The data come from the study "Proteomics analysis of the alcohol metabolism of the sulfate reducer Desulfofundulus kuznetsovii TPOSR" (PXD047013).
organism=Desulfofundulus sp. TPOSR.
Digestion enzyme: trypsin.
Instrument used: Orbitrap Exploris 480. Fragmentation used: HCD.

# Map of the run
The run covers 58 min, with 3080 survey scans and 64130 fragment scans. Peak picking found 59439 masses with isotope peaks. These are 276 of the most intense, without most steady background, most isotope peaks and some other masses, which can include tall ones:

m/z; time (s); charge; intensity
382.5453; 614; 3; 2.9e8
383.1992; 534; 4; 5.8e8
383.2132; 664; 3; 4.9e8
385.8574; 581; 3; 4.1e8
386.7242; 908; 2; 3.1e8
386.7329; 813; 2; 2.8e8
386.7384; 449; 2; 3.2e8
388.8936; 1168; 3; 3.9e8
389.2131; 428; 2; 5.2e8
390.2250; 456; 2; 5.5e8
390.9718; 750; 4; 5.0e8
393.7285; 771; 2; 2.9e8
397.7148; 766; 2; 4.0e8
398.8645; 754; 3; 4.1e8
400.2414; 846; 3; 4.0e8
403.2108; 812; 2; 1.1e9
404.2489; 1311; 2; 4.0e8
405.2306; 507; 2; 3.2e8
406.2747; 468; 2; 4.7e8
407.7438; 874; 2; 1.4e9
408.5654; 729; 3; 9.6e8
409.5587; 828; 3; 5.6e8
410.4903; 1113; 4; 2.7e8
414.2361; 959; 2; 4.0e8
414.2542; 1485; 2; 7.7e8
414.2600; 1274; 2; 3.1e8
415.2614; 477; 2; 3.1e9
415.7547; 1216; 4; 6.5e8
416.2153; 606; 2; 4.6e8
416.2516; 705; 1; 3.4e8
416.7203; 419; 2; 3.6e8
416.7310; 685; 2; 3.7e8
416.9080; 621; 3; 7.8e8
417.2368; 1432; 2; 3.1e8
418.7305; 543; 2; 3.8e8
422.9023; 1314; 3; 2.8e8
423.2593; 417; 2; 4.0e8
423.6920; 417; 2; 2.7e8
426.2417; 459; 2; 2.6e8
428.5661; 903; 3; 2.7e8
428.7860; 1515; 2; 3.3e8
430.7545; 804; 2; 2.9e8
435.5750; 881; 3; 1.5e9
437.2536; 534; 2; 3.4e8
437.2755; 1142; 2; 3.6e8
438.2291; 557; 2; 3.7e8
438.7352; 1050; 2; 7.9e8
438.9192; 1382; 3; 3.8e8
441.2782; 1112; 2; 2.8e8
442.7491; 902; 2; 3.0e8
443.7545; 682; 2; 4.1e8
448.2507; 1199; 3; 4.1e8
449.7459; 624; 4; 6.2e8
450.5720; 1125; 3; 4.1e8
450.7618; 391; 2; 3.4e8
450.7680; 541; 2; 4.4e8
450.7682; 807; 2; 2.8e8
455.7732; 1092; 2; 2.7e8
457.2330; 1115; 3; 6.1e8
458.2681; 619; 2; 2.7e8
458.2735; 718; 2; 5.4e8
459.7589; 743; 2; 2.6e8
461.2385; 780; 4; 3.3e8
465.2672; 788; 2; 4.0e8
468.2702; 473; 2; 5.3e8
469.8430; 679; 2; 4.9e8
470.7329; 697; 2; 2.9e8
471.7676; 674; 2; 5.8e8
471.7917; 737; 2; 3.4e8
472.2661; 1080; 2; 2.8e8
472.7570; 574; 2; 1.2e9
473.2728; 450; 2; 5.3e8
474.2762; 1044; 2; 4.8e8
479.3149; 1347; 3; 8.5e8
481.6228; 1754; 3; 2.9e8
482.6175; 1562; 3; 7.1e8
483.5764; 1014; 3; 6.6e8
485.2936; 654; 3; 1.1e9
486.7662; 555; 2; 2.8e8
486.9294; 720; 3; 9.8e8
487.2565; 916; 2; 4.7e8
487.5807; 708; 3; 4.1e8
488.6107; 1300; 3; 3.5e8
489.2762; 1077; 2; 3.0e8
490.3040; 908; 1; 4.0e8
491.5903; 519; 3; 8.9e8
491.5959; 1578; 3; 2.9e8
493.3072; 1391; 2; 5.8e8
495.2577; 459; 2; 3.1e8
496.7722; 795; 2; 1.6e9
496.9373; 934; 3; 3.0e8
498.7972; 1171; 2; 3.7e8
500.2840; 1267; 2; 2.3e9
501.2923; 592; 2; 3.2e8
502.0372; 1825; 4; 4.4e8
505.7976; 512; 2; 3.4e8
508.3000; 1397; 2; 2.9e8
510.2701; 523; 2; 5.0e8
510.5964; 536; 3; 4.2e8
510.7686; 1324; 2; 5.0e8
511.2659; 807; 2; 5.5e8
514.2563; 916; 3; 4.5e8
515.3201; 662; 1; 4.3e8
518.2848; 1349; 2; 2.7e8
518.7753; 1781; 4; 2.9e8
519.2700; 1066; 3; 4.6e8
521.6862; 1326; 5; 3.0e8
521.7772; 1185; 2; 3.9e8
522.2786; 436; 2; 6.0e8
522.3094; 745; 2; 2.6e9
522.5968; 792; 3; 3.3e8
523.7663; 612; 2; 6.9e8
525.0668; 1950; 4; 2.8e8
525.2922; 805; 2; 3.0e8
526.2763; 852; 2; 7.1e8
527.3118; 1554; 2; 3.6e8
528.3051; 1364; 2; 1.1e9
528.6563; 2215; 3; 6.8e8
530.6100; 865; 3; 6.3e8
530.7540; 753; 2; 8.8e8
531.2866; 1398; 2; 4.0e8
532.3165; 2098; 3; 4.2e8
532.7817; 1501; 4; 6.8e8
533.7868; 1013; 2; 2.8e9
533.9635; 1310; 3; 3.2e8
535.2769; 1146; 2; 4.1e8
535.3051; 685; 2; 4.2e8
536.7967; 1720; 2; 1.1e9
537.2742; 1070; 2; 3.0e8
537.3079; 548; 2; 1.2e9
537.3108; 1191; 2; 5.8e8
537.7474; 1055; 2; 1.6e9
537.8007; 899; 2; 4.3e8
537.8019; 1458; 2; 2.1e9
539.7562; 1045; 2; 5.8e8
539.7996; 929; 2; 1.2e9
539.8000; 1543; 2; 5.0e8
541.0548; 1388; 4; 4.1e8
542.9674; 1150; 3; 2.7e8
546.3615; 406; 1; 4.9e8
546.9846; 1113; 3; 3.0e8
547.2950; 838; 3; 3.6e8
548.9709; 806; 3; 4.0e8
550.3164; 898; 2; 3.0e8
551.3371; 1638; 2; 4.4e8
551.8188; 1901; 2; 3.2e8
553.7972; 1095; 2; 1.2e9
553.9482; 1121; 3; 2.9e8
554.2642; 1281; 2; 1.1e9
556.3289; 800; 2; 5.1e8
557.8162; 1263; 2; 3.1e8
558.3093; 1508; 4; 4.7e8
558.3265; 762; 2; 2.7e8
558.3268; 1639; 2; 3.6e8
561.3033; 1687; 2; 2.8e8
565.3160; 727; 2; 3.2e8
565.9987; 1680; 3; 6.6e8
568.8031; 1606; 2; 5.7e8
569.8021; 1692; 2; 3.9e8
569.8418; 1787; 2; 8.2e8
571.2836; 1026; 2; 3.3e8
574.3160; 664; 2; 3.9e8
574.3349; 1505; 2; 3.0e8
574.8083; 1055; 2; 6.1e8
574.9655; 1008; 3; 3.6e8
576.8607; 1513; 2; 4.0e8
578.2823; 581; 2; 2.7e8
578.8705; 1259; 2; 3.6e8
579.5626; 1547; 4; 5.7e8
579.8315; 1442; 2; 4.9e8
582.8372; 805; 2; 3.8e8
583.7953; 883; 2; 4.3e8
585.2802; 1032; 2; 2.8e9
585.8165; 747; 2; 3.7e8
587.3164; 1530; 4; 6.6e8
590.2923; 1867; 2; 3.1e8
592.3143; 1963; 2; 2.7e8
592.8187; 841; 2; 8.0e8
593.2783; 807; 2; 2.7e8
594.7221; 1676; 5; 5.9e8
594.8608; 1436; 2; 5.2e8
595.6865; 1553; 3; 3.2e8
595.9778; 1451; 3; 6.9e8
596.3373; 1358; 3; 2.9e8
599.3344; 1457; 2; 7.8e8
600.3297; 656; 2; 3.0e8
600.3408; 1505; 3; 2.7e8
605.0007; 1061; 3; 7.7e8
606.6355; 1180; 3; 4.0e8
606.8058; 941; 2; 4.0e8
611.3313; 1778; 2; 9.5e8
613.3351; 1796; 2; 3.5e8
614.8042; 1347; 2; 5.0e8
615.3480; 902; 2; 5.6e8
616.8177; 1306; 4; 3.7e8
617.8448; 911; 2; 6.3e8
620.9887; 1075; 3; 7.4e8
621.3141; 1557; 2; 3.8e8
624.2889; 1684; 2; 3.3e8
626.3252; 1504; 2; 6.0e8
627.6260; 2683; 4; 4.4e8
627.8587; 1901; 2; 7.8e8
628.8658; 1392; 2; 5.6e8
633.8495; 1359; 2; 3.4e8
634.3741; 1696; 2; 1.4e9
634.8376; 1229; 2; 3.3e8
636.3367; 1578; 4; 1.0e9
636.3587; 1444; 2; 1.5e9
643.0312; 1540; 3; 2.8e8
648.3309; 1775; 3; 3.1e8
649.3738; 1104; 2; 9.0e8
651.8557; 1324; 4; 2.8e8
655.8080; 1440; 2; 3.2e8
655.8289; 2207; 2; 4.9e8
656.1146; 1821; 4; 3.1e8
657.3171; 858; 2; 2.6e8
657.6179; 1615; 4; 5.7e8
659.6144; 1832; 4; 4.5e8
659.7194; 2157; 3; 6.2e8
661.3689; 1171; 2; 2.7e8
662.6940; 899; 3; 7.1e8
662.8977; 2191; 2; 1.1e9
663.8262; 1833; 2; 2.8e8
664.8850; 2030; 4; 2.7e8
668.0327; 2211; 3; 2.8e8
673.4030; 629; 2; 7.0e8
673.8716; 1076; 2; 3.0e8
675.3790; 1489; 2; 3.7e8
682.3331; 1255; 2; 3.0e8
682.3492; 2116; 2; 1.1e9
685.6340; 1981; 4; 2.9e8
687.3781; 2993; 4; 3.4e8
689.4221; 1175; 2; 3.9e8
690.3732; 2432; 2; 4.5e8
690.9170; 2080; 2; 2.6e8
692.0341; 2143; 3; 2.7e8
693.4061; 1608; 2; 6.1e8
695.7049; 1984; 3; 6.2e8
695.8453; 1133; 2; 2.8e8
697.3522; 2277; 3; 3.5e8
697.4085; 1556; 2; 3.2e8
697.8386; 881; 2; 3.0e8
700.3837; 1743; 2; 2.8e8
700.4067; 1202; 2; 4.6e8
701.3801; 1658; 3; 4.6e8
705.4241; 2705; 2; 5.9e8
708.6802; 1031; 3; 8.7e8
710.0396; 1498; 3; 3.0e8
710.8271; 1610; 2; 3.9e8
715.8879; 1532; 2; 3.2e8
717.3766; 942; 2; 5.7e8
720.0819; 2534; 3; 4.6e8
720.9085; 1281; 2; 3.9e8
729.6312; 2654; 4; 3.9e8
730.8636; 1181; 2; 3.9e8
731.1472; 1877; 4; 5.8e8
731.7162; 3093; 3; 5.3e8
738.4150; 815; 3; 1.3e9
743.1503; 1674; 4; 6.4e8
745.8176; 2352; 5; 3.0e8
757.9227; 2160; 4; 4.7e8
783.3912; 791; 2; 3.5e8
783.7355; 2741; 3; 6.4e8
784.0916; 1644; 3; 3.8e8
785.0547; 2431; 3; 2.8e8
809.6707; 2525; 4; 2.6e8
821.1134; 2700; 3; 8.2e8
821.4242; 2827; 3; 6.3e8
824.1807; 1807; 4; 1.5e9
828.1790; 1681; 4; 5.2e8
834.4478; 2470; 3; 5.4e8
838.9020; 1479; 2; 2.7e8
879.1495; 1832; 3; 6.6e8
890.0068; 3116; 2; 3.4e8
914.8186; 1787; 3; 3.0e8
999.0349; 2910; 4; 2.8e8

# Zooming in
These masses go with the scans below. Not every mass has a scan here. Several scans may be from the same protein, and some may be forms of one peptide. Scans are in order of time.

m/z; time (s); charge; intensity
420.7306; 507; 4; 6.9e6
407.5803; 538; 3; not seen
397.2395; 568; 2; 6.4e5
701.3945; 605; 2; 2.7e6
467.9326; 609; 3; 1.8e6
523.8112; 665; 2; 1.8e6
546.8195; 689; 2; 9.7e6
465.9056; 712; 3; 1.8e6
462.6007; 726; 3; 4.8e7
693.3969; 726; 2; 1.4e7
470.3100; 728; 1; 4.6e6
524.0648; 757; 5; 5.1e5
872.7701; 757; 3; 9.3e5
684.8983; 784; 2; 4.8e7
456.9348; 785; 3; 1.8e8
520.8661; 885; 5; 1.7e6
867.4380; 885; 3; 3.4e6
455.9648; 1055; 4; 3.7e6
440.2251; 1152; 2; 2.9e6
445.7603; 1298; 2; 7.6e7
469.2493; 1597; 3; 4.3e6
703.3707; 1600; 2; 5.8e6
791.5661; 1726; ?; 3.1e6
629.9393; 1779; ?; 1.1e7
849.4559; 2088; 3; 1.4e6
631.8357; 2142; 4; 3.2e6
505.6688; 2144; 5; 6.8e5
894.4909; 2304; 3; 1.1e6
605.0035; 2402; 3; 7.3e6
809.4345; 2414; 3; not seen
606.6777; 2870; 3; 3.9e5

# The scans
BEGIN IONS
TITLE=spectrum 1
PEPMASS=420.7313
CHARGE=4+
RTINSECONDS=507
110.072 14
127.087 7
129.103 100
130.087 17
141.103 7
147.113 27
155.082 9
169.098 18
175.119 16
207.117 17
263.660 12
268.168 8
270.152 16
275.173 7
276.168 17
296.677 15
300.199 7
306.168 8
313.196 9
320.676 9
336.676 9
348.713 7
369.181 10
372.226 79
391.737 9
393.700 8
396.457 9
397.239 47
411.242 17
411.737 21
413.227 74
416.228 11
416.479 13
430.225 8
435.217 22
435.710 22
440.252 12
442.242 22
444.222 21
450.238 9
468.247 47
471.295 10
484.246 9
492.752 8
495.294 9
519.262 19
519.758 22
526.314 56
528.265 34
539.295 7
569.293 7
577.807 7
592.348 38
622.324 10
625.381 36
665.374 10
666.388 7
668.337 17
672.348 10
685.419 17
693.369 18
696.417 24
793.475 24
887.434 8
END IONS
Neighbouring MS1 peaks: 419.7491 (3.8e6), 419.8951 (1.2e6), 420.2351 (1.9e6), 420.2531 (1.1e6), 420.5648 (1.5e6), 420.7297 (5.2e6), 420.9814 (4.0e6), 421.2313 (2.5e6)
Peptide call: RKNTGDNTPAVIHTR
Match probability: 99%
Competing matches: n/a
Source protein: Fumarate hydratase subunit alpha (SAMN02745219_00424, A0A1M6BKT2, Desulfofundulus thermosubterraneus)
Explained peaks: 413.227 (y3), 526.314 (y4), 397.239 (y7²⁺), 625.381 (y5), 528.265 (b10²⁺), 696.417 (y6), 793.475 (y7), 519.758 (b10-NH3²⁺), 435.710 (b8-NH3²⁺), 435.217 (b8-H2O²⁺), 444.222 (b8²⁺), 519.262 (b10-H2O²⁺), 169.098 (int PA), 207.117 (y3²⁺), 276.168 (y2), 175.119 (y1), 110.072 (imm. H), 416.479 (prec-NH3⁴⁺), 263.660 (y4²⁺), 416.228 (prec-H2O⁴⁺), 672.348 (b6), 336.676 (b6²⁺), 313.196 (y5²⁺), 393.700 (b7²⁺), 887.434 (b8), 492.752 (b9²⁺), 268.168 (int PAV), 577.807 (b11²⁺), 569.293 (b11-NH3²⁺), 141.103 (int PA-CO), 348.713 (y6²⁺)

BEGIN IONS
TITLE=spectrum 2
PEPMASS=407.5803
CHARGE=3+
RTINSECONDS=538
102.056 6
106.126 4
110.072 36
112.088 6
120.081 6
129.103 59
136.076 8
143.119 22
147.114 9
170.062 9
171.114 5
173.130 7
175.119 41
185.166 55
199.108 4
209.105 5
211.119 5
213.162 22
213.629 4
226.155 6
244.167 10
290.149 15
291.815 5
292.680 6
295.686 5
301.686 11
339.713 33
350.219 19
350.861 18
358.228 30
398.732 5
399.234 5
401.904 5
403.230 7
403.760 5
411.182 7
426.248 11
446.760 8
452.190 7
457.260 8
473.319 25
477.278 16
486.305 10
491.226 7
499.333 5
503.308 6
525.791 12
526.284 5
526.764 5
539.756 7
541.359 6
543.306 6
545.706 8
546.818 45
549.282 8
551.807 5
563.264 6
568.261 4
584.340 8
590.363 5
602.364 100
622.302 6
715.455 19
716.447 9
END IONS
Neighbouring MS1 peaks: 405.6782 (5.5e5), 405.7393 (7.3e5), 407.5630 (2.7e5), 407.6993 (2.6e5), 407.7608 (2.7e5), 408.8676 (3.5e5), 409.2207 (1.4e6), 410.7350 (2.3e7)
Peptide call: KSIVDHPLRR
Match probability: 99%
Competing matches: n/a
Source protein: Fumarate hydratase subunit alpha (SAMN02745219_00424, A0A1M6BKT2, Desulfofundulus thermosubterraneus)
Explained peaks: 546.818 (y9²⁺), 175.119 (y1), 110.072 (imm. H), 339.713 (y5²⁺), 446.760 (y7²⁺), 112.088 (imm. R-NH3), 503.308 (y8²⁺), 541.359 (y4), 526.284 (b5-NH3), 401.904 (prec-NH3³⁺), 199.108 (b2-NH3)

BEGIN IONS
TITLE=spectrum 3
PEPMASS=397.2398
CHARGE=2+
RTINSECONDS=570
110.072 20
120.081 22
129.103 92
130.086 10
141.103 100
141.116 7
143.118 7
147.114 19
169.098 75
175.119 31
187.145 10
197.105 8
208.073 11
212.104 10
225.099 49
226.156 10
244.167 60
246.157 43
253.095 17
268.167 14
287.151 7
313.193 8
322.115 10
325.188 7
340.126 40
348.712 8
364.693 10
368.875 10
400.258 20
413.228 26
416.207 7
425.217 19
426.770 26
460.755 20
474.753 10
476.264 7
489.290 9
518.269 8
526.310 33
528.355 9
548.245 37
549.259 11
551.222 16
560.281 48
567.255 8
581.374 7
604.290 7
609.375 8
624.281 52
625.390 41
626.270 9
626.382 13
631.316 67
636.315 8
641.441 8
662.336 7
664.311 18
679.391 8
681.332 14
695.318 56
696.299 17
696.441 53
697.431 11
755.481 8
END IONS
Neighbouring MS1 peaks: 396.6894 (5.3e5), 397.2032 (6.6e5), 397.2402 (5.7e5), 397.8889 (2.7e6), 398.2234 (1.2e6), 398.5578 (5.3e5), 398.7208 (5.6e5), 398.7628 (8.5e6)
Compared with scan 1, the neutral mass is about 886.43 Da lighter. The peaks in common include that scan's y1, y3, y4, y5, y5²⁺ and y6²⁺.
Peptide call: PAVIHTR
Match probability: 95%
Competing matches: n/a
Source protein: Fumarate hydratase subunit alpha (SAMN02745219_00424, A0A1M6BKT2, Desulfofundulus thermosubterraneus)
Explained peaks: 141.103 (a2), 169.098 (b2), 625.390 (y5), 526.310 (y4), 175.119 (y1), 413.228 (y3), 110.072 (imm. H), 268.167 (b3), 348.712 (y6²⁺), 679.391 (y6-NH3), 313.193 (y5²⁺)

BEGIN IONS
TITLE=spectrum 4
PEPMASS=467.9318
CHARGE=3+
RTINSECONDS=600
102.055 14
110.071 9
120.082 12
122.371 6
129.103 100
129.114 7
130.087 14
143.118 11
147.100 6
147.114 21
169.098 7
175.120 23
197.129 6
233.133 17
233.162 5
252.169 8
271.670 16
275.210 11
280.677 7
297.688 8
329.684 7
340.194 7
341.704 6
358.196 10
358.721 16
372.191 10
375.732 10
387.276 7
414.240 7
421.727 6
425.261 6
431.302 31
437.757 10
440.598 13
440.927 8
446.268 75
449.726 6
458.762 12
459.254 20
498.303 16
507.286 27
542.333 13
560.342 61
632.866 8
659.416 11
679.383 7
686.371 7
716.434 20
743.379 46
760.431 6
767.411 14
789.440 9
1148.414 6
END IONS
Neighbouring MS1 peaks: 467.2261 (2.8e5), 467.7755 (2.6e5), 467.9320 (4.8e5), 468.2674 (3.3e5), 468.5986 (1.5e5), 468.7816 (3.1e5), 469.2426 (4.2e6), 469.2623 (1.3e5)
Peptide call: M(ox)LKPAEGVEGVKK
Match probability: 99%
Competing matches: n/a
Source protein: Fumarate hydratase subunit alpha (SAMN02745219_00424, A0A1M6BKT2, Desulfofundulus thermosubterraneus)
Explained peaks: 129.103 (y1-H2O), 560.342 (y5), 743.379 (b7), 431.302 (y4), 507.286 (y10²⁺), 147.114 (y1), 716.434 (y7), 233.133 (a2), 271.670 (y5-H2O²⁺), 358.721 (y7²⁺), 102.055 (imm. E), 130.087 (y1-NH3), 542.333 (y5-H2O), 458.762 (y9²⁺), 659.416 (y6), 275.210 (y2), 372.191 (b7²⁺), 679.383 (b7-CH4SO), 169.098 (int PA), 280.677 (y5²⁺), 414.240 (y8-H2O²⁺), 686.371 (b6), 421.727 (b8²⁺), 197.129 (b2-CH4SO)

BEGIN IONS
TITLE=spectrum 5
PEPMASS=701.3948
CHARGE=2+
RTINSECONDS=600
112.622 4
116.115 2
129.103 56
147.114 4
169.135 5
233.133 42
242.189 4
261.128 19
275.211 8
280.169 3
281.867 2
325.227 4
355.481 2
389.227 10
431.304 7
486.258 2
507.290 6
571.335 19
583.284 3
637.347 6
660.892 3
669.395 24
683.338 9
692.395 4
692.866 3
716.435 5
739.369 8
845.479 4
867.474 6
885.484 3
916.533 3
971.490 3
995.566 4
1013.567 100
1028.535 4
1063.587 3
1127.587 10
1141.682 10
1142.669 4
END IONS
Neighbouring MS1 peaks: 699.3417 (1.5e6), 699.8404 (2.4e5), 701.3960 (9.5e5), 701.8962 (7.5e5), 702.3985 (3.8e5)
Same neutral mass as scan 4, in a different charge state and at about the same time. Recurring here: that scan's y1, y2, y4, y7 and y10²⁺.
Peptide call: M(ox)LKPAEGVEGVKK
Match probability: 99%
Competing matches: n/a
Source protein: Fumarate hydratase subunit alpha (SAMN02745219_00424, A0A1M6BKT2, Desulfofundulus thermosubterraneus)
Explained peaks: 1013.567 (y10), 129.103 (y1-H2O), 233.133 (a2), 669.395 (prec-CH4SO²⁺), 571.335 (y11²⁺), 261.128 (b2), 1127.587 (b11), 1141.682 (y11), 389.227 (b3), 275.211 (y2), 431.304 (y4), 507.290 (y10²⁺), 716.435 (y7), 692.395 (prec-H2O²⁺), 242.189 (int LK), 325.227 (b3-CH4SO), 147.114 (y1), 995.566 (y10-H2O), 845.479 (y8), 971.490 (b9), 916.533 (y9), 1063.587 (b11-CH4SO), 486.258 (b9²⁺)

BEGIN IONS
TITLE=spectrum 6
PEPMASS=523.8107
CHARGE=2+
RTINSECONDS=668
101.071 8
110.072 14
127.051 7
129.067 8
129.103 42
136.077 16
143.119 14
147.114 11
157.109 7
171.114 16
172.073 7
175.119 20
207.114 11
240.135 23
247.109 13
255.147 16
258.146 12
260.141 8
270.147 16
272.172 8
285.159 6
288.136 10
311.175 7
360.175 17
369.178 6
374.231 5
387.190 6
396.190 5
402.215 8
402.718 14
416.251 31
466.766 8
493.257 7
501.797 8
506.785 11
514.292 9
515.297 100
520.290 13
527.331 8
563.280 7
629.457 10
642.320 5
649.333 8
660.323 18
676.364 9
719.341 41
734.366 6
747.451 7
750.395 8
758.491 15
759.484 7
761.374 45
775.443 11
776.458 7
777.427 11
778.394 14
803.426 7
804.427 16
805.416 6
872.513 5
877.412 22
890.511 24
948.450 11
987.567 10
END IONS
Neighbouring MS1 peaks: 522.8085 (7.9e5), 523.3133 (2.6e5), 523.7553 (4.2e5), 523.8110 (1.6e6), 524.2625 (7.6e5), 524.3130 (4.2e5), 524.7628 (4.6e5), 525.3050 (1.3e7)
Peptide call: RLKETFPR
Match probability: 99%
Competing matches: n/a
Source protein: Succinate dehydrogenase / fumarate reductase flavoprotein subunit (SAMN02745219_03089, A0A1M6L904, Desulfofundulus thermosubterraneus)
Explained peaks: 515.297 (prec-NH3²⁺), 890.511 (y7), 175.119 (y1), 255.147 (y2-NH3), 520.290 (y4), 777.427 (y6), 775.443 (b6), 402.215 (y3-NH3), 272.172 (y2), 527.331 (b4), 649.333 (y5), 747.451 (a6), 157.109 (y1-H2O)

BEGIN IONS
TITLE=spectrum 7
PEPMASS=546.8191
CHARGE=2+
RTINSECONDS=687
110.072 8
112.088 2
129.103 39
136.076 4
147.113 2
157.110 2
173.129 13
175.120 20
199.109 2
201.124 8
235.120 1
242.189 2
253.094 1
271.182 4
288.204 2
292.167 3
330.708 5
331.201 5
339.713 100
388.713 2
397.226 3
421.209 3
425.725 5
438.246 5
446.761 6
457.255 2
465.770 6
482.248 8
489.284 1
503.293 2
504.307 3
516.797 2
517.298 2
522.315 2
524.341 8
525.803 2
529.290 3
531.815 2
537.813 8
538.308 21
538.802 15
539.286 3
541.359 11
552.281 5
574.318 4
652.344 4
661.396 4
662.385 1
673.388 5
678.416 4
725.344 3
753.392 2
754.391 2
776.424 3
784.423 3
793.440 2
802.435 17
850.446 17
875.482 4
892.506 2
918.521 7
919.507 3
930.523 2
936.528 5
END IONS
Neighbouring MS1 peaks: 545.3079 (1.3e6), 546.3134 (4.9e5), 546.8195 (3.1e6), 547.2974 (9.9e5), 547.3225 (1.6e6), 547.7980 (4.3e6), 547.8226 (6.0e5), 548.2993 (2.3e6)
Relative to scan 2, the neutral mass is about 128.10 Da lighter. The peaks in common include scan 2's y1, y4, y5²⁺ and y7²⁺.
Peptide call: SIVDHPLRR
Match probability: 99%
Competing matches: n/a
Source protein: Fumarate hydratase subunit alpha (SAMN02745219_00424, A0A1M6BKT2, Desulfofundulus thermosubterraneus)
Explained peaks: 339.713 (y5²⁺), 538.308 (prec-NH3²⁺), 175.120 (y1), 173.129 (a2), 541.359 (y4), 537.813 (prec-H2O²⁺), 201.124 (b2), 110.072 (imm. H), 918.521 (b8), 446.761 (y7²⁺), 331.201 (y5-NH3²⁺), 438.246 (y7-NH3²⁺), 552.281 (b5), 661.396 (y5-NH3), 678.416 (y5), 271.182 (y4²⁺), 875.482 (y7-NH3), 504.307 (int HPLR), 776.424 (y6-NH3), 397.226 (y6²⁺), 112.088 (imm. R-NH3), 793.440 (y6), 892.506 (y7), 388.713 (y6-NH3²⁺), 157.110 (y1-H2O), 253.094 (int DH), 235.120 (int HP)

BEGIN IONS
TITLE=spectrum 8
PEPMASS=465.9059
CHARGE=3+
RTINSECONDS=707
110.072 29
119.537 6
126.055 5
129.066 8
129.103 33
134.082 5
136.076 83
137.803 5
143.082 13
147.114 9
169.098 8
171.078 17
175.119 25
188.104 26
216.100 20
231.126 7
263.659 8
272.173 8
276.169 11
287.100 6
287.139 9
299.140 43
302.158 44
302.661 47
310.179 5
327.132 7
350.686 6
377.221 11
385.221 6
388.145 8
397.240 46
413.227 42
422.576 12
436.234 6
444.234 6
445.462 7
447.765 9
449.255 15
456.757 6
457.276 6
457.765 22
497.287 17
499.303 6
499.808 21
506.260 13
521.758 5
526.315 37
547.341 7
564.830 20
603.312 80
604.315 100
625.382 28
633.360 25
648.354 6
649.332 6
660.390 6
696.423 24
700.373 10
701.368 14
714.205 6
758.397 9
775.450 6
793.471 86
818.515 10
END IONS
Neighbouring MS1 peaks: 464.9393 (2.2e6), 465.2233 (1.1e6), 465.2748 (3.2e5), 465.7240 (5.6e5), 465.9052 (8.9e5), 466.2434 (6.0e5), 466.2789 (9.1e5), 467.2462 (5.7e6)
Compared with scan 1, this peptide measures about 284.20 Da lighter. Shared peaks include scan 1's y2, y3, y4, y4²⁺, y5, y6, y7 and y7²⁺. Shifted by that mass: that scan's b6 to 388.145 (b4 here).
Peptide call: NTGDNTPAVIHTR
Match probability: 99%
Competing matches: n/a
Source protein: Fumarate hydratase subunit alpha (SAMN02745219_00424, A0A1M6BKT2, Desulfofundulus thermosubterraneus)
Explained peaks: 793.471 (y7), 397.240 (y7²⁺), 413.227 (y3), 526.315 (y4), 110.072 (imm. H), 625.382 (y5), 188.104 (a2), 175.119 (y1), 696.423 (y6), 216.100 (b2), 276.169 (y2), 447.765 (y8²⁺), 388.145 (b4), 263.659 (y4²⁺), 287.100 (int GDN), 775.450 (y7-H2O)

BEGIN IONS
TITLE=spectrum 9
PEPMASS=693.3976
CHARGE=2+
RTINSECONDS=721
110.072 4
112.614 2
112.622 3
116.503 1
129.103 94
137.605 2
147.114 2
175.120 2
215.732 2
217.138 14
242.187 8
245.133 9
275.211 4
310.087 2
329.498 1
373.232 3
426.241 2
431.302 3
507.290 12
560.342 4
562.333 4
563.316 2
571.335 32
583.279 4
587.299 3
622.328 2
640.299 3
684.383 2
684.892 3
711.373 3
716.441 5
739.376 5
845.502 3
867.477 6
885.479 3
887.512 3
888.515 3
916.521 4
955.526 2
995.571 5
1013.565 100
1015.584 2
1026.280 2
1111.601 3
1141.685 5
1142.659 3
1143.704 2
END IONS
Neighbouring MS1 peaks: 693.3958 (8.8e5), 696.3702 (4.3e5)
Compared with scan 4, the neutral mass is about 15.99 Da lighter. The peaks in common include scan 4's y1, y2, y4, y5, y7 and y10²⁺.
Peptide call: MLKPAEGVEGVKK
Match probability: 99%
Competing matches: n/a
Source protein: Fumarate hydratase subunit alpha (SAMN02745219_00424, A0A1M6BKT2, Desulfofundulus thermosubterraneus)
Explained peaks: 1013.565 (y10), 129.103 (y1-H2O), 571.335 (y11²⁺), 217.138 (a2), 507.290 (y10²⁺), 245.133 (b2), 242.187 (int LK), 1141.685 (y11), 995.571 (y10-H2O), 716.441 (y7), 916.521 (y9), 562.333 (y11-H2O²⁺), 583.279 (int PAEGVE), 275.211 (y2), 560.342 (y5), 373.232 (b3), 1111.601 (b11), 684.892 (prec-NH3²⁺), 431.302 (y4), 147.114 (y1), 684.383 (prec-H2O²⁺), 426.241 (int KPAE)

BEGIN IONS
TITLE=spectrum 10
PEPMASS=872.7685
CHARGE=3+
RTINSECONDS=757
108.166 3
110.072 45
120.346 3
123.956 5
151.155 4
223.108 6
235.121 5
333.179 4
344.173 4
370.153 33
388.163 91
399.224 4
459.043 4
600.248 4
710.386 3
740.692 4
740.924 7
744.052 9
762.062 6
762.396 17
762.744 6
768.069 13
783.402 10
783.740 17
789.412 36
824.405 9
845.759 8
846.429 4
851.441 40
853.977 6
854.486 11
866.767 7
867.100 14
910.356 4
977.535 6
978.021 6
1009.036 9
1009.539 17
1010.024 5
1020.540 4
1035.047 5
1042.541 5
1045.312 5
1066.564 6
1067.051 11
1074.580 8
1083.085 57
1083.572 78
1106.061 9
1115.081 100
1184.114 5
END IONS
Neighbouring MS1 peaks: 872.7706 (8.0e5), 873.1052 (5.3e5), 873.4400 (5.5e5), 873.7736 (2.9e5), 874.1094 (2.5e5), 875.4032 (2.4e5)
Peptide call: SYHPDYM(ox)PEATRPVKVGPNKGEK
Match probability: 90%
Competing matches: n/a
Source protein: Succinate dehydrogenase / fumarate reductase flavoprotein subunit (SAMN02745219_03089, A0A1M6L904, Desulfofundulus thermosubterraneus)
Explained peaks: 1115.081 (y20²⁺), 388.163 (b3), 1083.085 (y20-CH4SO²⁺), 110.072 (imm. H), 851.441 (prec-CH4SO³⁺), 789.412 (y21³⁺), 370.153 (b3-H2O), 1009.539 (y18²⁺ iso1), 867.100 (prec-NH3³⁺), 854.486 (y16²⁺ iso1), 1106.061 (y20-H2O²⁺), 1009.036 (y18²⁺), 740.924 (y14²⁺), 866.767 (prec-H2O³⁺), 853.977 (y16²⁺), 223.108 (a2), 1066.564 (y19²⁺), 235.121 (int HP), 333.179 (y3), 600.248 (b5), 910.356 (b7)

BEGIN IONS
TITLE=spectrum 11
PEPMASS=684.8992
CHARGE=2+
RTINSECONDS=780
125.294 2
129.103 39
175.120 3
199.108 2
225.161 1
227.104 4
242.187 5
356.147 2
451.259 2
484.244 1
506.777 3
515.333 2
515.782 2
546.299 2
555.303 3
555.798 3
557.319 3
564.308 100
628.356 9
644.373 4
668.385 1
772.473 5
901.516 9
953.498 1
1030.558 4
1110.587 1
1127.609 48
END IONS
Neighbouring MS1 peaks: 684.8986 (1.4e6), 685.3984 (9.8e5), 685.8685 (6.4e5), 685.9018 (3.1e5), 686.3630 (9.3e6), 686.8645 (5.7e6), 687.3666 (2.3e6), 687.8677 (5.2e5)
Peptide call: LKPEEKENLLR
Match probability: 99%
Competing matches: n/a
Source protein: Succinate dehydrogenase / fumarate reductase flavoprotein subunit (SAMN02745219_03089, A0A1M6L904, Desulfofundulus thermosubterraneus)
Explained peaks: 564.308 (y9²⁺), 1127.609 (y9), 901.516 (y7), 628.356 (y10²⁺), 242.187 (b2), 772.473 (y6), 227.104 (int PE), 644.373 (y5), 1030.558 (y8), 555.798 (y9-NH3²⁺), 506.777 (y8-H2O²⁺), 175.120 (y1), 555.303 (y9-H2O²⁺), 356.147 (int PEE), 515.333 (y4), 199.108 (int PE-CO), 451.259 (y7²⁺), 515.782 (y8²⁺), 1110.587 (y9-NH3), 484.244 (int KPEE), 225.161 (b2-NH3)

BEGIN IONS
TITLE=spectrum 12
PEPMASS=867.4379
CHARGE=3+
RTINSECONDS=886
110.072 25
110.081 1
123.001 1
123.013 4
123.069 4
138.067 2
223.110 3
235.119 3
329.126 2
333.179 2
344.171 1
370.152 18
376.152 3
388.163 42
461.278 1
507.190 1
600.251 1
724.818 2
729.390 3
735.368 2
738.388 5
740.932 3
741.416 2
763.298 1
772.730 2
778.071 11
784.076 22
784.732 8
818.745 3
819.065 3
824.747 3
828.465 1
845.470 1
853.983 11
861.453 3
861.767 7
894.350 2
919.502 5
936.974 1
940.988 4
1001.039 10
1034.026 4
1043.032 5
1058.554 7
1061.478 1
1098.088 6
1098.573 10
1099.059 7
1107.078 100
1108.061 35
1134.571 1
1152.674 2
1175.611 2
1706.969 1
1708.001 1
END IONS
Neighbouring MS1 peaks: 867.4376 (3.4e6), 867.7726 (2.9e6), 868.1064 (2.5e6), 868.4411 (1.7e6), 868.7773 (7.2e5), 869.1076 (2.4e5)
Relative to scan 10, the neutral mass is about 15.99 Da lighter. Shared peaks include scan 10's b3, b5, y3, y14²⁺ and y16²⁺. Moved by the same mass, divided by the ion's charge: that scan's b7 to 894.350, y18²⁺ to 1001.039, y19²⁺ to 1058.554, y20²⁺ to 1107.078, y21³⁺ to 784.076.
Peptide call: SYHPDYMPEATRPVKVGPNKGEK
Match probability: 99%
Competing matches: n/a
Source protein: Succinate dehydrogenase / fumarate reductase flavoprotein subunit (SAMN02745219_03089, A0A1M6L904, Desulfofundulus thermosubterraneus)
Explained peaks: 1107.078 (y20²⁺), 388.163 (b3), 110.072 (imm. H), 784.076 (y21³⁺), 370.152 (b3-H2O), 853.983 (y16²⁺), 1098.573 (y20-NH3²⁺), 1001.039 (y18²⁺), 861.767 (prec-NH3³⁺), 1058.554 (y19²⁺), 1098.088 (y20-H2O²⁺), 738.388 (y20³⁺), 919.502 (y17²⁺), 740.932 (y14²⁺), 235.119 (int HP), 729.390 (y7), 223.110 (a2), 376.152 (int PDY), 1175.611 (y21²⁺), 333.179 (y3), 1152.674 (y11), 894.350 (b7), 724.818 (b12²⁺), 1706.969 (y16), 600.251 (b5), 507.190 (int PDYM), 828.465 (y8), 845.470 (y16-NH3²⁺), 461.278 (y4), 1134.571 (b20²⁺), 763.298 (b6)

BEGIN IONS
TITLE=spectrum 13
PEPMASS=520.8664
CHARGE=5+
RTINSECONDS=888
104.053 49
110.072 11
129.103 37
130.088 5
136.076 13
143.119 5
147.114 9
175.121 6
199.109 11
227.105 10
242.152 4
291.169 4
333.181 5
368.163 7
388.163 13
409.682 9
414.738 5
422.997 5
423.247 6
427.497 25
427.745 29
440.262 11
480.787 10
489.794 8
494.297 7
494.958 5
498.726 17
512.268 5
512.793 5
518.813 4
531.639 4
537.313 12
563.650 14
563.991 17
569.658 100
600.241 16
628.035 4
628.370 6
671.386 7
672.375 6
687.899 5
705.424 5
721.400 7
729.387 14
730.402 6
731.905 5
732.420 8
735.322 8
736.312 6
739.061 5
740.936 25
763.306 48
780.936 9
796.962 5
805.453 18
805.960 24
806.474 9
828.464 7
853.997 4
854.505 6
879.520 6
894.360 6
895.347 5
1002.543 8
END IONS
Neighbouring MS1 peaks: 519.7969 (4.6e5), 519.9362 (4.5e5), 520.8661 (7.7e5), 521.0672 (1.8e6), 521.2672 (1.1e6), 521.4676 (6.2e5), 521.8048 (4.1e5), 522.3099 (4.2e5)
Same neutral mass as scan 12, at another charge and at about the same time. The peaks in common include that scan's b5, b6, b7, y3, y7, y8, y14²⁺ and y16²⁺.
Peptide call: SYHPDYMPEATRPVKVGPNKGEK
Match probability: 99%
Competing matches: n/a
Source protein: Succinate dehydrogenase / fumarate reductase flavoprotein subunit (SAMN02745219_03089, A0A1M6L904, Desulfofundulus thermosubterraneus)
Explained peaks: 569.658 (y16³⁺), 104.053 (imm. M), 763.306 (b6), 129.103 (y1-H2O), 740.936 (y14²⁺), 805.960 (y15²⁺ iso1), 805.453 (y15²⁺), 600.241 (b5), 729.387 (y7), 136.076 (imm. Y), 388.163 (b3), 537.313 (y15³⁺), 199.109 (int PE-CO), 110.072 (imm. H), 227.105 (int PE), 147.114 (y1), 732.420 (y14-NH3²⁺), 494.297 (y14³⁺), 828.464 (y8), 672.375 (y6), 854.505 (y16²⁺ iso1), 894.360 (b7), 414.738 (y8²⁺), 333.181 (y3), 796.962 (y15-NH3²⁺), 705.424 (y13²⁺), 130.088 (y1-NH3), 853.997 (y16²⁺)

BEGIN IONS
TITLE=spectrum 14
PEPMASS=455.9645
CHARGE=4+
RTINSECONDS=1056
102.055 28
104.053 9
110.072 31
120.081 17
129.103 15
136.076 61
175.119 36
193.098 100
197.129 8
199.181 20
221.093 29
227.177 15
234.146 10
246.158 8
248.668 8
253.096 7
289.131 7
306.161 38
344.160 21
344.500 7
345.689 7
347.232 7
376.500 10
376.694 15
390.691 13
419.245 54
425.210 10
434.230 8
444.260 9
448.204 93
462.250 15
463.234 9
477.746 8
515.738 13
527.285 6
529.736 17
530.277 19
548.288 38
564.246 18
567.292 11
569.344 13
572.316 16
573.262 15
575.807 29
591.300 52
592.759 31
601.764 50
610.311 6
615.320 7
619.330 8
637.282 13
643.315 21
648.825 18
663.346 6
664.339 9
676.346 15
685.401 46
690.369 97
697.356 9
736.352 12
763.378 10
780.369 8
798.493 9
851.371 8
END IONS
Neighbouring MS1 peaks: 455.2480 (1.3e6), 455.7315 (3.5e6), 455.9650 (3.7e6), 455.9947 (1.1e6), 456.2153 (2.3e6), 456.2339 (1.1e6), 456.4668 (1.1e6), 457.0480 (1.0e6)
Peptide call: RMHFAHDYSGAEIMR
Match probability: 99%
Competing matches: n/a
Source protein: Succinate dehydrogenase / fumarate reductase flavoprotein subunit (SAMN02745219_03089, A0A1M6L904, Desulfofundulus thermosubterraneus)
Explained peaks: 448.204 (b7²⁺), 136.076 (imm. Y), 419.245 (y3), 601.764 (b10²⁺), 548.288 (y4), 306.161 (y2), 175.119 (y1), 592.759 (b10-H2O²⁺), 110.072 (imm. H), 102.055 (imm. E), 643.315 (b5), 530.277 (y4-H2O), 564.246 (b9-H2O²⁺), 120.081 (imm. F), 529.736 (b8²⁺), 676.346 (y6), 637.282 (b11²⁺), 390.691 (b6²⁺), 425.210 (b3), 763.378 (y7), 104.053 (imm. M), 619.330 (y5), 780.369 (b6), 289.131 (y2-NH3), 615.320 (a5), 253.096 (int HD)

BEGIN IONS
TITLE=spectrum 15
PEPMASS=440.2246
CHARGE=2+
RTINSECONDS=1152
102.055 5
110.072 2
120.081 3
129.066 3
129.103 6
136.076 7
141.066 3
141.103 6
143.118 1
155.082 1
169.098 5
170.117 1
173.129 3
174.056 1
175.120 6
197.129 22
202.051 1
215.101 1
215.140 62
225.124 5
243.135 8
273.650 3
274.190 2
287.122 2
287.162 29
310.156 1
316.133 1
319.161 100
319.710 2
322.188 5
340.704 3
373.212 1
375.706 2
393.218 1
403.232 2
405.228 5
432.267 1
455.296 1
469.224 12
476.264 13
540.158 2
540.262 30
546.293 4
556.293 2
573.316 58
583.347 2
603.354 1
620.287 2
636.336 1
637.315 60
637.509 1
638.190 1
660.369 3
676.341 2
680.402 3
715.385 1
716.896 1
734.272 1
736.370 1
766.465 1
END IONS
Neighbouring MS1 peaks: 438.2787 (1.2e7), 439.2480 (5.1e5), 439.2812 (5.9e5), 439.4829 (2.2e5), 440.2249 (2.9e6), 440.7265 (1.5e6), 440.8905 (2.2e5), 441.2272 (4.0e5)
Peptide call: ELPAM(ox)FR
Match probability: 95%
Competing matches: n/a
Source protein: Succinate dehydrogenase / fumarate reductase flavoprotein subunit (SAMN02745219_03089, A0A1M6L904, Desulfofundulus thermosubterraneus)
Explained peaks: 319.161 (y5²⁺), 215.140 (a2), 637.315 (y5), 573.316 (y5-CH4SO), 540.262 (y4), 287.162 (y5-CH4SO²⁺), 476.264 (y4-CH4SO), 469.224 (y3), 243.135 (b2), 175.120 (y1), 141.103 (int PA-CO), 169.098 (int PA), 102.055 (a1), 322.188 (y2), 405.228 (y3-CH4SO), 225.124 (b2-H2O), 120.081 (imm. F), 620.287 (y5-NH3), 375.706 (y6²⁺), 316.133 (int PAM(ox)), 393.218 (b4-H2O)

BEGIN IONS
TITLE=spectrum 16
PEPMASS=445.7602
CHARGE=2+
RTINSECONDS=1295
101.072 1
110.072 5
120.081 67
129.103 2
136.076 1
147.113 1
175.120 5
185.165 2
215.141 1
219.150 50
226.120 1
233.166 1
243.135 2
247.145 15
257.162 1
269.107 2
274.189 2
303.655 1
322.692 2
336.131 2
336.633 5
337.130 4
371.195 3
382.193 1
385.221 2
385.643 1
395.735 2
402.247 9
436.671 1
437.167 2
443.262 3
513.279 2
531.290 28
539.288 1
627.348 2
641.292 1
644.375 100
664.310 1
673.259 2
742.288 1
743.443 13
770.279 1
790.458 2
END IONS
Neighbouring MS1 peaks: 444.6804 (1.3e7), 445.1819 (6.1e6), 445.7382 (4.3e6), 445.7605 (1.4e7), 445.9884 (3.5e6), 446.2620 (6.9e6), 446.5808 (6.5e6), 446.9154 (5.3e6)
Peptide call: FVIEQVR
Match probability: 98%
Competing matches: n/a
Source protein: Fumarate hydratase subunit alpha (SAMN02745219_00424, A0A1M6BKT2, Desulfofundulus thermosubterraneus)
Explained peaks: 644.375 (y5), 120.081 (imm. F), 219.150 (a2), 531.290 (y4), 247.145 (b2), 743.443 (y6), 402.247 (y3), 175.120 (y1), 371.195 (int IEQ), 513.279 (y4-H2O), 627.348 (y5-NH3), 243.135 (int IE), 385.221 (y3-NH3), 274.189 (y2), 322.692 (y5²⁺), 257.162 (y2-NH3), 215.141 (int IE-CO), 101.072 (imm. Q)

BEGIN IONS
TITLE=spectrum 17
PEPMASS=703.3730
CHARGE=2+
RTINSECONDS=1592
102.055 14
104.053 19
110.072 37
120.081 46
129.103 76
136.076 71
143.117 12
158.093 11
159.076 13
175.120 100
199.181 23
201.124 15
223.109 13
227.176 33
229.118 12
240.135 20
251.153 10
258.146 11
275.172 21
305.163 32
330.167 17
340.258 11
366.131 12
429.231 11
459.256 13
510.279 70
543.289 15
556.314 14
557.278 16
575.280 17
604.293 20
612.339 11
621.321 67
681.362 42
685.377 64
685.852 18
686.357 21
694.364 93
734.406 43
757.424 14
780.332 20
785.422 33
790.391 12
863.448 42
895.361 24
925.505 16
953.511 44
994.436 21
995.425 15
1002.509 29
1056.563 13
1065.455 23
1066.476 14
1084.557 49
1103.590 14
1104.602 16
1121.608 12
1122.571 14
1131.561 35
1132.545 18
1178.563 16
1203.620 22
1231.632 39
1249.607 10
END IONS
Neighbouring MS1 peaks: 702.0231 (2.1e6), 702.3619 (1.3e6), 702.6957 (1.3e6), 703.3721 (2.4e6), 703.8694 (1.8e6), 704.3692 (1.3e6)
Peptide call: GTVERELPAMFR
Match probability: 99%
Competing matches: n/a
Source protein: Succinate dehydrogenase / fumarate reductase flavoprotein subunit (SAMN02745219_03089, A0A1M6L904, Desulfofundulus thermosubterraneus)
Explained peaks: 175.120 (y1), 694.364 (prec-H2O²⁺), 510.279 (y8²⁺), 621.321 (y5), 1084.557 (b10), 120.081 (imm. F), 953.511 (b9), 734.406 (y6), 863.448 (y7), 1231.632 (b11), 1131.561 (y9-NH3), 785.422 (b7), 305.163 (y2-NH3), 1203.620 (a11), 604.293 (y5-NH3), 240.135 (b3-H2O), 104.053 (imm. M), 330.167 (int TVE), 543.289 (b5), 201.124 (int TV), 102.055 (imm. E), 757.424 (a7), 159.076 (b2), 1056.563 (a10), 229.118 (int VE), 158.093 (y1-NH3), 258.146 (b3)

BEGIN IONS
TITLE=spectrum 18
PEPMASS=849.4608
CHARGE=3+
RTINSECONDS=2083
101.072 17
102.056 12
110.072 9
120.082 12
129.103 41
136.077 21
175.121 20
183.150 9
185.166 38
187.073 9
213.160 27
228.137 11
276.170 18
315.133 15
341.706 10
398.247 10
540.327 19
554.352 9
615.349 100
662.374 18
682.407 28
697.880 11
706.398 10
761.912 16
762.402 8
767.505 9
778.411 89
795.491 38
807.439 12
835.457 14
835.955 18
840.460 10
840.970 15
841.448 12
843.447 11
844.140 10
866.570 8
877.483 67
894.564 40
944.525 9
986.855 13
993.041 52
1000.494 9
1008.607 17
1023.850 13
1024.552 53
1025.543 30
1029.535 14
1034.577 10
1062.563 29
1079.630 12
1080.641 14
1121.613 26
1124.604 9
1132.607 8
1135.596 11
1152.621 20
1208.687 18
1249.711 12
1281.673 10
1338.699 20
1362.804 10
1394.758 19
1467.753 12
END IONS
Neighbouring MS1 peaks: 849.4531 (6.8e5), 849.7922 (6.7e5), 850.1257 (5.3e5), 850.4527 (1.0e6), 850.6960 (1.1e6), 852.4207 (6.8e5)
Peptide call: VRGLGAQLVNAEGEQFVYPLETR
Match probability: 90%
Competing matches: n/a
Source protein: Succinate dehydrogenase / fumarate reductase flavoprotein subunit (SAMN02745219_03089, A0A1M6L904, Desulfofundulus thermosubterraneus)
Explained peaks: 615.349 (y5), 778.411 (y6), 877.483 (y7), 1024.552 (y8), 894.564 (b9), 185.166 (int LV-CO), 795.491 (b8), 1062.563 (b20-H2O²⁺), 682.407 (b7), 213.160 (int LV), 136.077 (imm. Y), 1338.699 (y11), 175.121 (y1), 1152.621 (y9), 540.327 (b11²⁺), 1394.758 (b14), 835.955 (b16²⁺ iso1), 1208.687 (b12), 276.170 (y2), 101.072 (imm. Q), 1008.607 (b10), 761.912 (b15²⁺), 315.133 (int NAE), 835.457 (b16²⁺), 1080.641 (b11 iso1), 102.056 (imm. E), 120.082 (imm. F), 1467.753 (y12), 1079.630 (b11), 1135.596 (y9-NH3), 228.137 (int GLG), 697.880 (b14²⁺), 843.447 (prec-H2O³⁺), 398.247 (b8²⁺), 341.706 (b7²⁺), 1281.673 (y10), 554.352 (b6), 187.073 (int EG), 866.570 (a9)

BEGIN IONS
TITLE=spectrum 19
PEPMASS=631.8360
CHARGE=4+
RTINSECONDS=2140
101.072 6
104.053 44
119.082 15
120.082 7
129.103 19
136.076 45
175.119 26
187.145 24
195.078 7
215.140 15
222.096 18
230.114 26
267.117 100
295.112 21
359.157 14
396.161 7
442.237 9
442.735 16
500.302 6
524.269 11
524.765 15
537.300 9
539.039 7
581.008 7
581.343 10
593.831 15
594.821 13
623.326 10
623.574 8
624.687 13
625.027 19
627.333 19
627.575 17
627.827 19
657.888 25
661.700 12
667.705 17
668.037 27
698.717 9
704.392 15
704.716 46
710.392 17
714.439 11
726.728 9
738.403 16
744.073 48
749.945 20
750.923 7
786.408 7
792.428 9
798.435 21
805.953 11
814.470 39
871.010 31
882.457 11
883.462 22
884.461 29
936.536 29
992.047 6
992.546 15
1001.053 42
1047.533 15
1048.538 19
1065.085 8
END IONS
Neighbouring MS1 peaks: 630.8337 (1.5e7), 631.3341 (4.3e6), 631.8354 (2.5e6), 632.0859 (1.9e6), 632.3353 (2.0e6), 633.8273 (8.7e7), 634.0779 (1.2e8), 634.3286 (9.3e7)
Peptide call: MYTQEMLEAIKLVEQTRERR
Match probability: 99%
Competing matches: n/a
Source protein: Succinate dehydrogenase / fumarate reductase flavoprotein subunit (SAMN02745219_03089, A0A1M6L904, Desulfofundulus thermosubterraneus)
Explained peaks: 267.117 (a2), 744.073 (y18³⁺), 136.076 (imm. Y), 104.053 (imm. M), 1001.053 (y16²⁺), 814.470 (y13²⁺), 871.010 (y14²⁺), 936.536 (y15²⁺), 668.037 (y16³⁺ iso1), 175.119 (y1), 230.114 (int TQ), 657.888 (y10²⁺), 798.435 (y19³⁺), 295.112 (b2), 749.945 (y12²⁺), 627.827 (prec-NH3⁴⁺ iso1), 627.333 (prec-H2O⁴⁺), 625.027 (y15³⁺ iso1), 627.575 (prec-NH3⁴⁺), 710.392 (y17³⁺), 667.705 (y16³⁺), 593.831 (y9²⁺), 992.546 (y16-NH3²⁺), 359.157 (int TQE), 624.687 (y15³⁺), 805.953 (y13-NH3²⁺), 581.343 (y14³⁺ iso1), 537.300 (y8²⁺), 1065.085 (y17²⁺), 581.008 (y14³⁺), 396.161 (b3), 500.302 (y12³⁺), 101.072 (imm. Q), 992.047 (y16-H2O²⁺)

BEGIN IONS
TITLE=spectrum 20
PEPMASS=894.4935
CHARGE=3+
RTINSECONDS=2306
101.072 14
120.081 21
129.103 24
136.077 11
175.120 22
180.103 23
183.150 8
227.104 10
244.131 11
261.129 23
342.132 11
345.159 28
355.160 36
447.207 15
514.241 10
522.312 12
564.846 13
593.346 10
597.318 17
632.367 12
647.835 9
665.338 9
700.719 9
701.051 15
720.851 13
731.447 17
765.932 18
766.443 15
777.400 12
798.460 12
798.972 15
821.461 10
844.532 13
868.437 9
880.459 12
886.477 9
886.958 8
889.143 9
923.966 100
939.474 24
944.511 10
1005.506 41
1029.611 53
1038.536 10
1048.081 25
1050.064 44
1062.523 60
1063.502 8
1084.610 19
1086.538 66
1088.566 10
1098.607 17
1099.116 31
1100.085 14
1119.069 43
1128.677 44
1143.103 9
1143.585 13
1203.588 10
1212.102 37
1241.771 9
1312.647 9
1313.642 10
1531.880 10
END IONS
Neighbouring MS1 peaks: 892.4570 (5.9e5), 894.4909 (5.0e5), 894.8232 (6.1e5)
Peptide call: TQFHPTGVAFPEQIVGQLVTEKVR
Match probability: 99%
Competing matches: n/a
Source protein: Succinate dehydrogenase / fumarate reductase flavoprotein subunit (SAMN02745219_03089, A0A1M6L904, Desulfofundulus thermosubterraneus)
Explained peaks: 1086.538 (b10), 1029.611 (y9), 1128.677 (y10), 939.474 (b9), 175.120 (y1), 120.081 (imm. F), 1084.610 (y20²⁺), 731.447 (y6), 101.072 (imm. Q), 844.532 (y7), 720.851 (b13²⁺), 564.846 (y10²⁺), 632.367 (y5), 777.400 (b14²⁺), 798.460 (y14²⁺), 514.241 (b4), 1313.642 (b12 iso1), 1312.647 (b12), 868.437 (b8), 1241.771 (y11)

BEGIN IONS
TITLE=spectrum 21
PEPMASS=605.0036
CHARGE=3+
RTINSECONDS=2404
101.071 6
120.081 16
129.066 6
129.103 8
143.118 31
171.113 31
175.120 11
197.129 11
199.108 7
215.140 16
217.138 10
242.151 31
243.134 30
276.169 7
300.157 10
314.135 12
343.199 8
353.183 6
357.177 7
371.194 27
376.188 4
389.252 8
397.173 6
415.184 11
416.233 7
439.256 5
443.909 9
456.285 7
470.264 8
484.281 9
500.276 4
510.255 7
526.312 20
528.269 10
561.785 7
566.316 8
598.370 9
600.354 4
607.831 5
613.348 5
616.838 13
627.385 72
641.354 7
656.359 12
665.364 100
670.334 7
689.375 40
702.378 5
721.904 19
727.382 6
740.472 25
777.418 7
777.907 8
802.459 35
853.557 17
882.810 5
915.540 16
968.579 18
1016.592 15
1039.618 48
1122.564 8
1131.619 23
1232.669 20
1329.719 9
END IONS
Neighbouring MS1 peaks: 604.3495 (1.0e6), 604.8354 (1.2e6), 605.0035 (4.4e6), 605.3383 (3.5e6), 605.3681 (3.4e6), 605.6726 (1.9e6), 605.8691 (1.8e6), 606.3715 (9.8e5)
Peptide call: GALELPTDTLLYHLTR
Match probability: 99%
Competing matches: n/a
Source protein: Formate dehydrogenase (GFC01_04340, A0A6N7INC2, Desulfofundulus thermobenzoicus)
Explained peaks: 665.364 (y11²⁺), 689.375 (y5), 802.459 (y6), 242.151 (b3), 171.113 (int PT-CO), 243.134 (int LE), 371.194 (b4), 1131.619 (y9), 526.312 (y4), 1232.669 (y10), 721.904 (y12²⁺), 215.140 (int TL), 915.540 (y7), 1016.592 (y8), 616.838 (y10²⁺), 656.359 (y11-H2O²⁺), 314.135 (int PTD), 415.184 (int PTDT), 197.129 (int TL-H2O), 175.120 (y1), 528.269 (int PTDTL), 1329.719 (y11), 484.281 (b5), 566.316 (y9²⁺), 389.252 (y3), 777.907 (y13-NH3²⁺), 343.199 (a4), 777.418 (y13-H2O²⁺), 456.285 (a5), 199.108 (int PT), 641.354 (int PTDTLL), 276.169 (y2), 101.071 (a2), 129.066 (b2), 353.183 (b4-H2O), 607.831 (y10-H2O²⁺)

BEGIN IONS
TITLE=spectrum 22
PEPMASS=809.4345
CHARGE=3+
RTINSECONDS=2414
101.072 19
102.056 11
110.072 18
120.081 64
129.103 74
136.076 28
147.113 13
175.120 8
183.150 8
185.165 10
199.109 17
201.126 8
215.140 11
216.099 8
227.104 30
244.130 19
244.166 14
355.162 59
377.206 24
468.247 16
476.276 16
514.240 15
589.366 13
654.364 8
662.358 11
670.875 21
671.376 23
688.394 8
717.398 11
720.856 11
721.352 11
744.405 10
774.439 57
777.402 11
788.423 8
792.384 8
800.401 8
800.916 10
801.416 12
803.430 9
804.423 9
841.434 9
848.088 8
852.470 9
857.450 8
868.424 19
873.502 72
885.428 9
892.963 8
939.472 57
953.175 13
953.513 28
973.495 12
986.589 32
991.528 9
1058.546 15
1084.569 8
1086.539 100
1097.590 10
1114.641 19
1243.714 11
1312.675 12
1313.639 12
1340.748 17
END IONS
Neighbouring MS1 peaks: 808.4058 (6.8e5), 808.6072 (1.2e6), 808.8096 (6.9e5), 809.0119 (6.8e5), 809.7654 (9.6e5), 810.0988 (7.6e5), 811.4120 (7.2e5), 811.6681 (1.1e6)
Compared with scan 20, the neutral mass is about 255.18 Da lighter. Shared peaks include scan 20's b4, b8, b9, b10, b13²⁺ and b14²⁺. Shifted by that mass: that scan's y6 to 476.276 (y4 here), y7 to 589.366 (y5 here), y9 to 774.439 (y7 here), y10 to 873.502 (y8 here), y11 to 986.589 (y9 here).
Peptide call: TQFHPTGVAFPEQIVGQLVTEK
Match probability: 99%
Competing matches: n/a
Source protein: Succinate dehydrogenase / fumarate reductase flavoprotein subunit (SAMN02745219_03089, A0A1M6L904, Desulfofundulus thermosubterraneus)
Explained peaks: 1086.539 (b10), 129.103 (y1-H2O), 873.502 (y8), 120.081 (imm. F), 355.162 (int PEQ), 939.472 (b9), 774.439 (y7), 986.589 (y9), 227.104 (int PE), 377.206 (y3), 671.376 (y12²⁺ iso1), 670.875 (y12²⁺), 1114.641 (y10), 868.424 (b8), 101.072 (imm. Q), 110.072 (imm. H), 199.109 (int PT), 1340.748 (y12), 468.247 (int PEQI), 476.276 (y4), 514.240 (b4), 1058.546 (a10), 147.113 (y1), 589.366 (y5), 102.056 (imm. E), 721.352 (b13²⁺ iso1), 1243.714 (y11), 720.856 (b13²⁺), 662.358 (y12-NH3²⁺), 777.402 (b14²⁺), 744.405 (y13²⁺), 803.430 (prec-H2O³⁺), 201.126 (int VT)

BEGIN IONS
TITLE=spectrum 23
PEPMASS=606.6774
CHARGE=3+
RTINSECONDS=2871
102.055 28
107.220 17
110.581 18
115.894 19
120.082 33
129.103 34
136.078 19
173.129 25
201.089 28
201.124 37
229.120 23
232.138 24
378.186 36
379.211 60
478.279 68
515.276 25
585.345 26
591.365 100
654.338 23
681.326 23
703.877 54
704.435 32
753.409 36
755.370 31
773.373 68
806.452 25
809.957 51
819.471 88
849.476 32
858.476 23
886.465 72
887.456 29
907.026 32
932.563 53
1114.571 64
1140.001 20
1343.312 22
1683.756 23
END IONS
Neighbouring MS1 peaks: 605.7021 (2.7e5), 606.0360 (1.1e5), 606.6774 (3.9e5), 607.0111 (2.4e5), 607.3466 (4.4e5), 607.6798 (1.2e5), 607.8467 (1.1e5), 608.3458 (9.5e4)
Peptide call: NRLMGNSLLDIIVFGR
Match probability: 99%
Competing matches: n/a
Source protein: Succinate dehydrogenase / fumarate reductase flavoprotein subunit (SAMN02745219_03089, A0A1M6L904, Desulfofundulus thermosubterraneus)
Explained peaks: 591.365 (y5), 819.471 (y7), 886.465 (b8), 478.279 (y4), 773.373 (b7), 1114.571 (b10), 379.211 (y3), 932.563 (y8), 201.124 (int SL), 378.186 (b7-H2O²⁺), 120.082 (imm. F), 704.435 (y6), 755.370 (b7-H2O), 173.129 (int SL-CO), 515.276 (b4), 232.138 (y2), 229.120 (int LD), 136.078 (b2²⁺)

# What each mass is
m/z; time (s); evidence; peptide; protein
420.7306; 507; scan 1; RKNTGDNTPAVIHTR; Fumarate hydratase subunit alpha (A0A1M6BKT2)
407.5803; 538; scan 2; KSIVDHPLRR; Fumarate hydratase subunit alpha (A0A1M6BKT2)
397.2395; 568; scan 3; PAVIHTR; Fumarate hydratase subunit alpha (A0A1M6BKT2)
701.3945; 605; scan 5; M(ox)LKPAEGVEGVKK; Fumarate hydratase subunit alpha (A0A1M6BKT2)
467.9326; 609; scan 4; M(ox)LKPAEGVEGVKK; Fumarate hydratase subunit alpha (A0A1M6BKT2)
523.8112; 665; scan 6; RLKETFPR; Succinate dehydrogenase / fumarate reductase flavoprotein subunit (A0A1M6L904)
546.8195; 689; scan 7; SIVDHPLRR; Fumarate hydratase subunit alpha (A0A1M6BKT2)
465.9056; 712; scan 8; NTGDNTPAVIHTR; Fumarate hydratase subunit alpha (A0A1M6BKT2)
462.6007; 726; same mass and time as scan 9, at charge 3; MLKPAEGVEGVKK; Fumarate hydratase subunit alpha (A0A1M6BKT2)
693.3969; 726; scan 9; MLKPAEGVEGVKK; Fumarate hydratase subunit alpha (A0A1M6BKT2)
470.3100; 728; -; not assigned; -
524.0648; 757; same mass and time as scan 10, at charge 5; SYHPDYM(ox)PEATRPVKVGPNKGEK; Succinate dehydrogenase / fumarate reductase flavoprotein subunit (A0A1M6L904)
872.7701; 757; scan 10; SYHPDYM(ox)PEATRPVKVGPNKGEK; Succinate dehydrogenase / fumarate reductase flavoprotein subunit (A0A1M6L904)
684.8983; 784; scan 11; LKPEEKENLLR; Succinate dehydrogenase / fumarate reductase flavoprotein subunit (A0A1M6L904)
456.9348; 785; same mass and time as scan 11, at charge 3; LKPEEKENLLR; Succinate dehydrogenase / fumarate reductase flavoprotein subunit (A0A1M6L904)
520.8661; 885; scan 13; SYHPDYMPEATRPVKVGPNKGEK; Succinate dehydrogenase / fumarate reductase flavoprotein subunit (A0A1M6L904)
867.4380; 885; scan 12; SYHPDYMPEATRPVKVGPNKGEK; Succinate dehydrogenase / fumarate reductase flavoprotein subunit (A0A1M6L904)
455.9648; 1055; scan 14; RMHFAHDYSGAEIMR; Succinate dehydrogenase / fumarate reductase flavoprotein subunit (A0A1M6L904)
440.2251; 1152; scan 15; ELPAM(ox)FR; Succinate dehydrogenase / fumarate reductase flavoprotein subunit (A0A1M6L904)
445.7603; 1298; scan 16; FVIEQVR; Fumarate hydratase subunit alpha (A0A1M6BKT2)
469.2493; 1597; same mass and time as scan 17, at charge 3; GTVERELPAMFR; Succinate dehydrogenase / fumarate reductase flavoprotein subunit (A0A1M6L904)
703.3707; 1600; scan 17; GTVERELPAMFR; Succinate dehydrogenase / fumarate reductase flavoprotein subunit (A0A1M6L904)
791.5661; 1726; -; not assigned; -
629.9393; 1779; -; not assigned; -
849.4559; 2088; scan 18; VRGLGAQLVNAEGEQFVYPLETR; Succinate dehydrogenase / fumarate reductase flavoprotein subunit (A0A1M6L904)
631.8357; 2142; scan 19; MYTQEMLEAIKLVEQTRERR; Succinate dehydrogenase / fumarate reductase flavoprotein subunit (A0A1M6L904)
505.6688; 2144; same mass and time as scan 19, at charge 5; MYTQEMLEAIKLVEQTRERR; Succinate dehydrogenase / fumarate reductase flavoprotein subunit (A0A1M6L904)
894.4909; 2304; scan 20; TQFHPTGVAFPEQIVGQLVTEKVR; Succinate dehydrogenase / fumarate reductase flavoprotein subunit (A0A1M6L904)
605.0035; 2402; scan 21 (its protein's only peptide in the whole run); GALELPTDTLLYHLTR; Formate dehydrogenase (A0A6N7INC2) (rests on one peptide)
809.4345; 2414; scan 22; TQFHPTGVAFPEQIVGQLVTEK; Succinate dehydrogenase / fumarate reductase flavoprotein subunit (A0A1M6L904)
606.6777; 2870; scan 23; NRLMGNSLLDIIVFGR; Succinate dehydrogenase / fumarate reductase flavoprotein subunit (A0A1M6L904)

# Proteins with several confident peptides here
- Scans 1, 2, 3, 4, 5, 7, 8, 9 and 16: 7 peptides of Fumarate hydratase subunit alpha (SAMN02745219_00424, A0A1M6BKT2, Desulfofundulus thermosubterraneus). These scans cover residues 108-131 and 157-176 of its 280 residues.
- Scans 6, 10, 11, 12, 13, 14, 15, 17, 18, 19, 20, 22 and 23: 11 peptides of Succinate dehydrogenase / fumarate reductase flavoprotein subunit (SAMN02745219_03089, A0A1M6L904, Desulfofundulus thermosubterraneus). These scans cover residues 1-61, 206-220, 315-359, 400-411 and 465-480 of its 533 residues.